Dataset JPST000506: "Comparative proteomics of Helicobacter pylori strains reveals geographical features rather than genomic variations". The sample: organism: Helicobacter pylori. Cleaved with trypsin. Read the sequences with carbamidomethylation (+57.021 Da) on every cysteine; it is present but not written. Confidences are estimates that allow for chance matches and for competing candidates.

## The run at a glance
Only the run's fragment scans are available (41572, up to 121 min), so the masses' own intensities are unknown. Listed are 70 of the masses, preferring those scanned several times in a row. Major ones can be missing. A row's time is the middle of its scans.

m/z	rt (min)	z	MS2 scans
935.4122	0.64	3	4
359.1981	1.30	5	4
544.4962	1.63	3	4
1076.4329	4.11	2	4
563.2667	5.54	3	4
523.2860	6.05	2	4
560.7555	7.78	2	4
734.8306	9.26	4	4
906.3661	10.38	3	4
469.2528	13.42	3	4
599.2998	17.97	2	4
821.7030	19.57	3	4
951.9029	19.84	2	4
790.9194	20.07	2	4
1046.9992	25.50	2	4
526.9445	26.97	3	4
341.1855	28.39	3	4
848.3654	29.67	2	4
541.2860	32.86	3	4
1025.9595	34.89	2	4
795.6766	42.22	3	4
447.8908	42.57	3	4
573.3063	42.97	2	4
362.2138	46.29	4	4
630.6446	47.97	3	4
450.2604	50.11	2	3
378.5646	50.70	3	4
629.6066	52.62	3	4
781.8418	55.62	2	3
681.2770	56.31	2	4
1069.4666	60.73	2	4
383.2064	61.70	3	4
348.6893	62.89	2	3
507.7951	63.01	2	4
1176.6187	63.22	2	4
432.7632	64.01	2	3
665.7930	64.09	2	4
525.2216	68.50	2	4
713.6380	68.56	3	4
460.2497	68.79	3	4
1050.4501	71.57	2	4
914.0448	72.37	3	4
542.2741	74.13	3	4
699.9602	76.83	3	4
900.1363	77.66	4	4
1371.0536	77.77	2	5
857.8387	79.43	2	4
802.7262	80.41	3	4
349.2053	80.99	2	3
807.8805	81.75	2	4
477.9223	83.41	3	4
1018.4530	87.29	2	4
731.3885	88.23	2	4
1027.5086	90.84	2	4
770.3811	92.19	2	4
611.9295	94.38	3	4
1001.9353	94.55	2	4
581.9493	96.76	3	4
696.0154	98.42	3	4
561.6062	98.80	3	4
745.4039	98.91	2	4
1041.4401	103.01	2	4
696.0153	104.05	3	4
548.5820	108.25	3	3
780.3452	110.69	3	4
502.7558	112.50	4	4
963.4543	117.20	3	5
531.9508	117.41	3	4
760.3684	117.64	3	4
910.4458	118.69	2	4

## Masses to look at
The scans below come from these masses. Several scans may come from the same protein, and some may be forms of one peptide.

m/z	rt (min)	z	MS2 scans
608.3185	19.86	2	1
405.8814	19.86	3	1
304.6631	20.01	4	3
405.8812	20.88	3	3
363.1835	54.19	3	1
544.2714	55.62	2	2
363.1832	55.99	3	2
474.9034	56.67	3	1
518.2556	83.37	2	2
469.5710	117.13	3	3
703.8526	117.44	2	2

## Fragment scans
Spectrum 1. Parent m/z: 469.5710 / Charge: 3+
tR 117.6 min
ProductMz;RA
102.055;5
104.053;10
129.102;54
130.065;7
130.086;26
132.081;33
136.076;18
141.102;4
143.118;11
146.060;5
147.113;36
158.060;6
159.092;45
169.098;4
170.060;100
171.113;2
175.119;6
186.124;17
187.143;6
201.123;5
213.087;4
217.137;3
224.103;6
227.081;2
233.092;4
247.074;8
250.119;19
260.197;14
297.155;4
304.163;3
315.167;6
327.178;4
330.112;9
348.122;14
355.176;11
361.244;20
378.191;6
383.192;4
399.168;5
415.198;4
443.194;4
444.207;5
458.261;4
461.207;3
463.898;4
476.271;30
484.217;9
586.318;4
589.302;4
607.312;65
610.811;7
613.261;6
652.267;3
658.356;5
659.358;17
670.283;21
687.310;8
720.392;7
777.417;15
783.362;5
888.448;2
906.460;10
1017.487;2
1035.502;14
Potential peptides:
1) WGKEEGIMDTIK (99%)
Ion assignments: {"imm(E)": 102.06, "imm(M)": 104.05, "y1-H2O": 129.10, "y1-NH3": 130.09, "int. GI-CO": 143.12, "y1": 147.11, "imm(W)": 159.09, "int. GI": 171.11, "int. GK": 186.12, "int. MD": 247.07, "y2": 260.20, "int. GKE-H2O": 297.16, "y5 2+": 304.16, "int. GKE": 315.17, "int. MDT-H2O": 330.11, "int. MDT": 348.12, "b3-NH3": 355.18, "y3": 361.24, "int. GKEE": 444.21, "y4-H2O": 458.26, "int. IMDT": 461.21, "prec-NH3 3+": 463.90, "y4": 476.27, "b4-NH3": 484.22, "y5-H2O": 589.30, "y5": 607.31, "y11 2+": 610.81, "b5-NH3": 613.26, "b6-NH3": 670.28, "b6": 687.31, "y6": 720.39, "y7": 777.42, "b7-NH3": 783.36, "y8-H2O": 888.45, "y8": 906.46, "y9-H2O": 1017.49, "y9": 1035.50}

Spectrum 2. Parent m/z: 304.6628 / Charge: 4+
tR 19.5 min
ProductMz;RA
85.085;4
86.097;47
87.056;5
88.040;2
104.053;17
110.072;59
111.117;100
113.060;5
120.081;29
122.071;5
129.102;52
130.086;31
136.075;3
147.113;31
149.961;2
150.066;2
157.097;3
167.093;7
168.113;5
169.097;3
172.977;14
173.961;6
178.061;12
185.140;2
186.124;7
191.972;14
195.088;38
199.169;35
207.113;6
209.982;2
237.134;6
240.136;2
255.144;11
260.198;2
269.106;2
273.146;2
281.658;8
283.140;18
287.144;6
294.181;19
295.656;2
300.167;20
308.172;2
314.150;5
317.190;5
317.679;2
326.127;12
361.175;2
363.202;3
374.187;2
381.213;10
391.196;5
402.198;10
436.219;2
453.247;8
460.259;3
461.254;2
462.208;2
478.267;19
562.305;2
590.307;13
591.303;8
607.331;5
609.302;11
Potential peptides:
1) KGNIGHMPSFK (99%)
Ion assignments: {"imm(L/I)": 86.10, "imm(N)": 87.06, "imm(M)": 104.05, "imm(H)": 110.07, "imm(F)": 120.08, "y1-H2O": 129.10, "y1-NH3": 130.09, "y1": 147.11, "int. GH-CO": 167.09, "b2-H2O": 168.11, "b2-NH3": 169.10, "b2": 186.12, "int. GH": 195.09, "int. HM": 269.11, "b3-NH3": 283.14, "y2": 294.18, "b6-NH3 2+": 295.66, "b3": 300.17, "int. IGH": 308.17, "int. GHM": 326.13, "b7-NH3 2+": 361.18, "y3-H2O": 363.20, "y3": 381.21, "y7 2+": 402.20, "b5-NH3": 453.25, "y4-H2O": 460.26, "y4": 478.27, "b6-NH3": 590.31, "b6": 607.33, "y5": 609.30}

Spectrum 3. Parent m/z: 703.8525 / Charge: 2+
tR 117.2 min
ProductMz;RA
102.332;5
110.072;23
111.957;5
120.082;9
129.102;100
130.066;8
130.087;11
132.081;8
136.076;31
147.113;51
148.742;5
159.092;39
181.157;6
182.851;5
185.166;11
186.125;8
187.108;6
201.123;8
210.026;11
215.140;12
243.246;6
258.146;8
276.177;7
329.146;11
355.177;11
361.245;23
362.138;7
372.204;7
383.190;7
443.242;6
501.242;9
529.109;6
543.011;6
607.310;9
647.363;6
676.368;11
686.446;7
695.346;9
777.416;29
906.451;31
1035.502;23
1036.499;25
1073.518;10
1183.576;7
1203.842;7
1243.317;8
Same neutral mass as scan 1, at another charge and at about the same time. The peaks in common include scan 1's y1, y3, y5, y7, y8 and y9.
Potential peptides:
1) WGKEEGIMDTIK (99%)
Ion assignments: {"y1-H2O": 129.10, "y1-NH3": 130.09, "y1": 147.11, "imm(W)": 159.09, "b3-NH3": 355.18, "y3": 361.25, "b3": 372.20, "b4": 501.24, "y5": 607.31, "prec-NH3 2+": 695.35, "y7": 777.42, "y8": 906.45, "y9": 1035.50, "y9 M+1": 1036.50}

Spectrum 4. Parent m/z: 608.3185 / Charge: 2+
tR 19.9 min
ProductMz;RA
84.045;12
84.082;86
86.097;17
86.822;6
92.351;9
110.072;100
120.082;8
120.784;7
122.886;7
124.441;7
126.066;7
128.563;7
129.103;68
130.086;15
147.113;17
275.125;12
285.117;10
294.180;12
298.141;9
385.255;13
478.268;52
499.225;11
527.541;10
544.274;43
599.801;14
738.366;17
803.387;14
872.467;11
Same neutral mass as scan 2, at another charge and at about the same time. Recurring here: that scan's y1, y2 and y4.
Potential peptides:
1) KGNIGHMPSFK (99%)
Ion assignments: {"imm(K-NH3)": 84.08, "imm(L/I)": 86.10, "imm(H)": 110.07, "imm(F)": 120.08, "y1-H2O": 129.10, "y1-NH3": 130.09, "y1": 147.11, "y2": 294.18, "y4": 478.27, "y10 2+": 544.27, "prec-NH3 2+": 599.80, "b7": 738.37, "y7": 803.39}

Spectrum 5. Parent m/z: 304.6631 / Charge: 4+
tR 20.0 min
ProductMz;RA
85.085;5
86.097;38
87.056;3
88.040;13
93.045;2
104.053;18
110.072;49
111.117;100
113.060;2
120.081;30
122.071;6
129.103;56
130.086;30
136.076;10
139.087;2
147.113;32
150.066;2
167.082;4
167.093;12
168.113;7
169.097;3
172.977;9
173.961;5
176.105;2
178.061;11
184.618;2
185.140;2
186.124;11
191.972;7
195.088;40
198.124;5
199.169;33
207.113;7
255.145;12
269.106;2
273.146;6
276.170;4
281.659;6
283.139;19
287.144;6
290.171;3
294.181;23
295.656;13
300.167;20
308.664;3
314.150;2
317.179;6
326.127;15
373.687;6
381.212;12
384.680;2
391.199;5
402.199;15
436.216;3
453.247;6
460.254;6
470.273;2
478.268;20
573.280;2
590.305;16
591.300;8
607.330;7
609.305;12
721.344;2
The same neutral mass as scan 4, at another charge and at about the same time. Shared peaks include that scan's y1, y2 and y4.
Potential peptides:
1) KGNIGHMPSFK (99%)
Ion assignments: {"imm(L/I)": 86.10, "imm(N)": 87.06, "imm(M)": 104.05, "imm(H)": 110.07, "imm(F)": 120.08, "y1-H2O": 129.10, "y1-NH3": 130.09, "y1": 147.11, "int. GH-CO": 167.09, "b2-H2O": 168.11, "b2-NH3": 169.10, "b2": 186.12, "int. GH": 195.09, "b4-H2O 2+": 198.12, "int. HM": 269.11, "y2-H2O": 276.17, "b3-NH3": 283.14, "y2": 294.18, "b6-NH3 2+": 295.66, "b3": 300.17, "int. GHM": 326.13, "y6 2+": 373.69, "y3": 381.21, "y7 2+": 402.20, "b5-NH3": 453.25, "y4-H2O": 460.25, "b5": 470.27, "y4": 478.27, "b6-NH3": 590.31, "y5-H2O": 591.30, "b6": 607.33, "y5": 609.31, "b7-NH3": 721.34}

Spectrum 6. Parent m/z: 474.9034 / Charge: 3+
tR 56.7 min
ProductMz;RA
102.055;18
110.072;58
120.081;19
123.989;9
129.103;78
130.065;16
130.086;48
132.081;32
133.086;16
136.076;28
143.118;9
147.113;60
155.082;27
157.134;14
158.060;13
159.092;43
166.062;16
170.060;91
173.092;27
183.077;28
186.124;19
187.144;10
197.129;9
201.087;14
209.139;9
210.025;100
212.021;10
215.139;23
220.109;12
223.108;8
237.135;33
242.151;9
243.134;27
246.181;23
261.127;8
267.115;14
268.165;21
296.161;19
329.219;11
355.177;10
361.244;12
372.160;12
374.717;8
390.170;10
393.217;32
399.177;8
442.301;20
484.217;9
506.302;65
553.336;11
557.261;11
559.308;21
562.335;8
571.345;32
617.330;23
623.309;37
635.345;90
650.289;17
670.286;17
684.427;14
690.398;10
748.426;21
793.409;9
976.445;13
Relative to scan 1, the neutral mass is about 16.00 Da heavier. The peaks in common include that scan's y1 and y3. Moved by the same mass: that scan's y5 to 623.31, y7 to 793.41.
Potential peptides:
1) WGKEEGIM(ox)DTIK (90%)
Ion assignments: {"imm(E)": 102.06, "y1-H2O": 129.10, "y1-NH3": 130.09, "y1": 147.11, "imm(W)": 159.09, "b3-NH3": 355.18, "y3": 361.24, "b4-NH3": 484.22, "y5-CH4SO": 559.31, "y5": 623.31, "b6-NH3": 670.29, "y7": 793.41}
Likely interfering peptide: EAIEIM(ox)VK [z=2] - b2 201.09, y2 246.18, y3 393.22, y4 506.30, y5 635.35, y6 748.43

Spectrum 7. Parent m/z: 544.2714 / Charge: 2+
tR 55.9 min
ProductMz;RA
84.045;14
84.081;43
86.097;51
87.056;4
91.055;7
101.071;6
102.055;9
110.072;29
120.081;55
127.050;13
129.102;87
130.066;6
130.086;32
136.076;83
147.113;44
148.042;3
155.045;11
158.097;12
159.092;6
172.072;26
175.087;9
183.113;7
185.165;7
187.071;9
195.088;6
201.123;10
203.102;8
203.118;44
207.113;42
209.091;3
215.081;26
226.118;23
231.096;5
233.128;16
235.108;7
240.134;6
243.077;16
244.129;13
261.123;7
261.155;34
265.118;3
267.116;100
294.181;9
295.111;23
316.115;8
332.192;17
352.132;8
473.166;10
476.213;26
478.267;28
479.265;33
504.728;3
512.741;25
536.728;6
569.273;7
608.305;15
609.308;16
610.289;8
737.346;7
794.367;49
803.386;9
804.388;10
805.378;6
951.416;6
Relative to scan 2, the neutral mass is about 128.09 Da lighter. Shared peaks include that scan's y1, y2, y4 and y5. Shifted by that mass: scan 2's b3 to 172.07 (b2 here).
Potential peptides:
1) GNIGHMPSFK (99%)
Ion assignments: {"imm(K-NH3)": 84.08, "imm(L/I)": 86.10, "imm(N)": 87.06, "imm(H)": 110.07, "imm(F)": 120.08, "y1-H2O": 129.10, "y1-NH3": 130.09, "y1": 147.11, "b2-NH3": 155.05, "b2": 172.07, "y2": 294.18, "y4": 478.27, "y5": 609.31, "b8": 794.37, "y7": 803.39}

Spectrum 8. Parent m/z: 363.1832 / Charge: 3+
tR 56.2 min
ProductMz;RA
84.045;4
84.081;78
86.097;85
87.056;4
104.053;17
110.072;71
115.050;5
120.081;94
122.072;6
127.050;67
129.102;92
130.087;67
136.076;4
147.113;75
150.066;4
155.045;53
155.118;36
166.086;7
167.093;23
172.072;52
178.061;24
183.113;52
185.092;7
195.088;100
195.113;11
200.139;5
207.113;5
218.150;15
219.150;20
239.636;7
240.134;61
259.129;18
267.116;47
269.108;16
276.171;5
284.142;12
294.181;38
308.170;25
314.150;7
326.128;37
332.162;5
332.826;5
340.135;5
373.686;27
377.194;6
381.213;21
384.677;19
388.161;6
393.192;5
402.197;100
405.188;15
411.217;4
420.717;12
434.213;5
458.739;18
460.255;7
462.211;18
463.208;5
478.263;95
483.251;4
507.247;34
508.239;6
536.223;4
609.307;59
Same neutral mass as scan 7, at another charge and at about the same time. The peaks in common include that scan's b2, y1, y2, y4 and y5.
Potential peptides:
1) GNIGHMPSFK (99%)
Ion assignments: {"imm(K-NH3)": 84.08, "imm(L/I)": 86.10, "imm(N)": 87.06, "imm(M)": 104.05, "imm(H)": 110.07, "imm(F)": 120.08, "y1-H2O": 129.10, "y1-NH3": 130.09, "y1": 147.11, "b2-NH3": 155.05, "int. GH-CO": 167.09, "b2": 172.07, "int. PS": 185.09, "int. GH": 195.09, "y4 2+": 239.64, "int. HM": 269.11, "y2-H2O": 276.17, "y2": 294.18, "int. IGH": 308.17, "int. PSF-H2O": 314.15, "int. GHM": 326.13, "int. PSF": 332.16, "y6 2+": 373.69, "y3": 381.21, "y7-H2O 2+": 393.19, "y7 2+": 402.20, "y8 2+": 458.74, "y4-H2O": 460.26, "b5-NH3": 462.21, "y4": 478.26, "y9-NH3 2+": 507.25, "y5": 609.31}

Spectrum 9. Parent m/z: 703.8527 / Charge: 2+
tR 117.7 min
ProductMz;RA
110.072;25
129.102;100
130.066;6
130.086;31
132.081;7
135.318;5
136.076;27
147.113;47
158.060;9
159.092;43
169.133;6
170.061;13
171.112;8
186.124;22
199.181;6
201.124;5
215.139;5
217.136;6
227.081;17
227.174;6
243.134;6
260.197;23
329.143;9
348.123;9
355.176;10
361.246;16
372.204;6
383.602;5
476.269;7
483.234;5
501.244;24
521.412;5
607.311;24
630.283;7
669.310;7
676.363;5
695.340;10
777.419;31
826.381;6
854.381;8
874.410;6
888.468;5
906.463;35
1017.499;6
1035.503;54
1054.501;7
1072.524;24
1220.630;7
Same neutral mass as scan 1, in a different charge state and at about the same time. Recurring here: scan 1's y1, y2, y3, y4, y5, y7, y8 and y9.
Potential peptides:
1) WGKEEGIMDTIK (99%)
Ion assignments: {"y1-H2O": 129.10, "y1-NH3": 130.09, "y1": 147.11, "imm(W)": 159.09, "int. GI": 171.11, "int. GK": 186.12, "int. TI": 215.14, "y2": 260.20, "int. MDT": 348.12, "b3-NH3": 355.18, "y3": 361.25, "b3": 372.20, "y4": 476.27, "b4-H2O": 483.23, "b4": 501.24, "y5": 607.31, "b5": 630.28, "prec-NH3 2+": 695.34, "y7": 777.42, "y8": 906.46, "y9-H2O": 1017.50, "y9": 1035.50, "y11": 1220.63}

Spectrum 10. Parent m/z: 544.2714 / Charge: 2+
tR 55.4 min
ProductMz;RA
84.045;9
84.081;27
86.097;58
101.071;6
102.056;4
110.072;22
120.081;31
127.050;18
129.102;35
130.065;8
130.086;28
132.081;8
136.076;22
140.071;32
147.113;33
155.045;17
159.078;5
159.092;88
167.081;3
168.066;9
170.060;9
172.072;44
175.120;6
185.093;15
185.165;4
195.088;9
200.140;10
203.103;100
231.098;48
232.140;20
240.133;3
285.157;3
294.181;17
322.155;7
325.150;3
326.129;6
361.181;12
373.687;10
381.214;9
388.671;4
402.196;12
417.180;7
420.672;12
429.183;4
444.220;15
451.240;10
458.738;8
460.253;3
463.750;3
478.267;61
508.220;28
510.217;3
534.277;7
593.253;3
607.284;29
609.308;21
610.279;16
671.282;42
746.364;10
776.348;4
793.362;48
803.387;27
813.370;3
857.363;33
Same precursor as scan 7. Recurring here: scan 7's b2, y1, y2, y4, y5 and y7.
Potential peptides:
1) GNIGHMPSFK (99%)
Ion assignments: {"imm(K-NH3)": 84.08, "imm(L/I)": 86.10, "imm(H)": 110.07, "imm(F)": 120.08, "y1-H2O": 129.10, "y1-NH3": 130.09, "y1": 147.11, "b2-NH3": 155.05, "b2": 172.07, "b3": 285.16, "y2": 294.18, "b4-NH3": 325.15, "int. GHM": 326.13, "y6 2+": 373.69, "y3": 381.21, "y7 2+": 402.20, "y8 2+": 458.74, "y4-H2O": 460.25, "y4": 478.27, "b6-NH3": 593.25, "y5": 609.31, "b6": 610.28, "y6": 746.36, "b8-H2O": 776.35, "y7": 803.39}
Likely interfering peptide: TEWYM(ox)EGR [z=2] - y1 175.12, b2 231.10, y2 232.14, y3 361.18, b3 417.18, y4 508.22, y5 671.28, y6 857.36

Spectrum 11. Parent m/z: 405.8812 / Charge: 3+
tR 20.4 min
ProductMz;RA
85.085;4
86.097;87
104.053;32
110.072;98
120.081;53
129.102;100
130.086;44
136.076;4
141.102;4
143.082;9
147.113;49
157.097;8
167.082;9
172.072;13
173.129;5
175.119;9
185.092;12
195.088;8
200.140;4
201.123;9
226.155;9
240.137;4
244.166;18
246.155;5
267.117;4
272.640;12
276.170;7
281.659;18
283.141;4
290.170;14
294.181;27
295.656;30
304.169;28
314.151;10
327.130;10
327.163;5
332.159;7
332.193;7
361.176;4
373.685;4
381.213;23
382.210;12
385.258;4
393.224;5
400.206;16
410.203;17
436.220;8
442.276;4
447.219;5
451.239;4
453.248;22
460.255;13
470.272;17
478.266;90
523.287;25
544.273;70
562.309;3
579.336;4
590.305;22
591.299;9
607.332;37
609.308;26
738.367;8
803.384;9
Same neutral mass as scan 2, in a different charge state. Shared peaks include that scan's b6, y1, y2, y3, y4 and y5.
Potential peptides:
1) KGNIGHMPSFK (99%)
Ion assignments: {"imm(L/I)": 86.10, "imm(M)": 104.05, "imm(H)": 110.07, "imm(F)": 120.08, "y1-H2O": 129.10, "y1-NH3": 130.09, "y1": 147.11, "int. PS-CO": 157.10, "int. PS-H2O": 167.08, "int. GN": 172.07, "int. PS": 185.09, "int. GH": 195.09, "y2-H2O": 276.17, "b3-NH3": 283.14, "y2": 294.18, "b6-NH3 2+": 295.66, "b6 2+": 304.17, "int. PSF-H2O": 314.15, "int. PSF": 332.16, "b7-NH3 2+": 361.18, "y6 2+": 373.69, "y3": 381.21, "prec-NH3 3+": 400.21, "a5": 442.28, "b5-NH3": 453.25, "y4-H2O": 460.26, "b5": 470.27, "y4": 478.27, "y10 2+": 544.27, "a6": 579.34, "b6-NH3": 590.31, "y5-H2O": 591.30, "b6": 607.33, "y5": 609.31, "b7": 738.37, "y7": 803.38}

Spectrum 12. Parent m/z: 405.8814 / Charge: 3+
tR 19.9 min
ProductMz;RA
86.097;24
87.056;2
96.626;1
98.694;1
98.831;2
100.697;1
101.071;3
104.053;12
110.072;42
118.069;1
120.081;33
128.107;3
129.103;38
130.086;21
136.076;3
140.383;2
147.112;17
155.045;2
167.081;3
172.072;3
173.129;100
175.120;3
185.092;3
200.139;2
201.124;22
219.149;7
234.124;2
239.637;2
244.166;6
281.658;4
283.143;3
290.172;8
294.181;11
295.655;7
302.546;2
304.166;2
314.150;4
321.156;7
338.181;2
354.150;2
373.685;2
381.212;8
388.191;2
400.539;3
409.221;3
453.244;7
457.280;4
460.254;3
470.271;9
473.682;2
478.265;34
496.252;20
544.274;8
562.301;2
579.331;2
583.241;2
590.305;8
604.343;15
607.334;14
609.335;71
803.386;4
Same neutral mass as scan 4, at another charge and at about the same time. Shared peaks include scan 4's y1, y2, y4, y7 and y10 2+.
Potential peptides:
1) KGNIGHMPSFK (99%)
Ion assignments: {"imm(L/I)": 86.10, "imm(N)": 87.06, "imm(M)": 104.05, "imm(H)": 110.07, "imm(F)": 120.08, "y1-H2O": 129.10, "y1-NH3": 130.09, "y1": 147.11, "int. PS-H2O": 167.08, "int. GN": 172.07, "int. PS": 185.09, "y4 2+": 239.64, "b3-NH3": 283.14, "y2": 294.18, "b6-NH3 2+": 295.66, "b6 2+": 304.17, "y6 2+": 373.69, "y3": 381.21, "b5-NH3": 453.24, "y4-H2O": 460.25, "b5": 470.27, "y4": 478.27, "y10 2+": 544.27, "a6": 579.33, "b6-NH3": 590.31, "b6": 607.33, "y7": 803.39}

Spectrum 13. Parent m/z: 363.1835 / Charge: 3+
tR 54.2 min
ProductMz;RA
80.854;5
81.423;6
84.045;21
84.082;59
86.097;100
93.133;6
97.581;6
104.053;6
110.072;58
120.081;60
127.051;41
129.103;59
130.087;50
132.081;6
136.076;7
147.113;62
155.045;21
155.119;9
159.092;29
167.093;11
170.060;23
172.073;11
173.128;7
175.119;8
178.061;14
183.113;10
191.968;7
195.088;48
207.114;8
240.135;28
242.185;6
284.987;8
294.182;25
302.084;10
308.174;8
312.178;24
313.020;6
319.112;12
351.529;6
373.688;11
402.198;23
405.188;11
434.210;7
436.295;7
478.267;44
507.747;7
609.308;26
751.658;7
The same neutral mass as scan 7, in a different charge state, but 2 min earlier. Shared peaks include that scan's b2, y1, y2, y4 and y5.
Potential peptides:
1) GNIGHMPSFK (99%)
Ion assignments: {"imm(K-NH3)": 84.08, "imm(L/I)": 86.10, "imm(M)": 104.05, "imm(H)": 110.07, "imm(F)": 120.08, "y1-H2O": 129.10, "y1-NH3": 130.09, "y1": 147.11, "b2-NH3": 155.05, "int. GH-CO": 167.09, "b2": 172.07, "int. GH": 195.09, "y2": 294.18, "int. IGH": 308.17, "y6 2+": 373.69, "y7 2+": 402.20, "y4": 478.27, "y5": 609.31}

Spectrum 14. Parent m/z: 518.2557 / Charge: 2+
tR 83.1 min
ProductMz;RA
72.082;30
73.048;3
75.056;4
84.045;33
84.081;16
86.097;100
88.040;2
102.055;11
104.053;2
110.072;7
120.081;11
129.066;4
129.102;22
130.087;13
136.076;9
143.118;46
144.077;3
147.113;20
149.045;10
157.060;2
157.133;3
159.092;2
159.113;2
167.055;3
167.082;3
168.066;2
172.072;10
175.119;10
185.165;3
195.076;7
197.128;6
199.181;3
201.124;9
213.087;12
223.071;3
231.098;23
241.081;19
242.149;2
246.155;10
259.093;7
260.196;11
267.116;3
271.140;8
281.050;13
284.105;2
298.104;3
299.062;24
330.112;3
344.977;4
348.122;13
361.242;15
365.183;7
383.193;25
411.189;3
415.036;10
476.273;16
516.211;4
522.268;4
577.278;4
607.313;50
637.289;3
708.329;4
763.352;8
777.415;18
Compared with scan 3, the neutral mass is about 371.19 Da lighter. The peaks in common include that scan's y1, y3, y5 and y7.
Potential peptides:
1) EEGIMDTIK (99%)
Ion assignments: {"imm(E-H2O)": 84.05, "imm(K-NH3)": 84.08, "imm(L/I)": 86.10, "imm(D)": 88.04, "a1": 102.06, "imm(M)": 104.05, "y1-H2O": 129.10, "y1-NH3": 130.09, "y1": 147.11, "a2": 231.10, "b2-H2O": 241.08, "b2": 259.09, "y2": 260.20, "b3-H2O": 298.10, "int. MDT-H2O": 330.11, "int. MDT": 348.12, "y3": 361.24, "b4-H2O": 411.19, "y4": 476.27, "y5": 607.31, "y7": 777.42}

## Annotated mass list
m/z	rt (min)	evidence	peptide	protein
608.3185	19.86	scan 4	KGNIGHMPSFK	ccoP
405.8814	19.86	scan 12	KGNIGHMPSFK	ccoP
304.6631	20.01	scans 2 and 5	KGNIGHMPSFK	ccoP
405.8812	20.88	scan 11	KGNIGHMPSFK	ccoP
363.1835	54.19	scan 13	GNIGHMPSFK	ccoP
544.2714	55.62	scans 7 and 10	GNIGHMPSFK	ccoP
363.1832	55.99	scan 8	GNIGHMPSFK	ccoP
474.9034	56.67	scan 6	WGKEEGIM(ox)DTIK	ccoP
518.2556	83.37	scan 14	EEGIMDTIK	ccoP
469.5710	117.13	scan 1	WGKEEGIMDTIK	ccoP
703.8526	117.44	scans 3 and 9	WGKEEGIMDTIK	ccoP

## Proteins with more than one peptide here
- Scans 1, 2, 3, 4, 5, 6, 7, 8, 9, 10, 11, 12, 13 and 14: 4 peptides of Cbb3-type cytochrome c oxidase subunit CcoP (ccoP, O87196). These scans cover residues 150-161 and 258-268 of its 292 residues.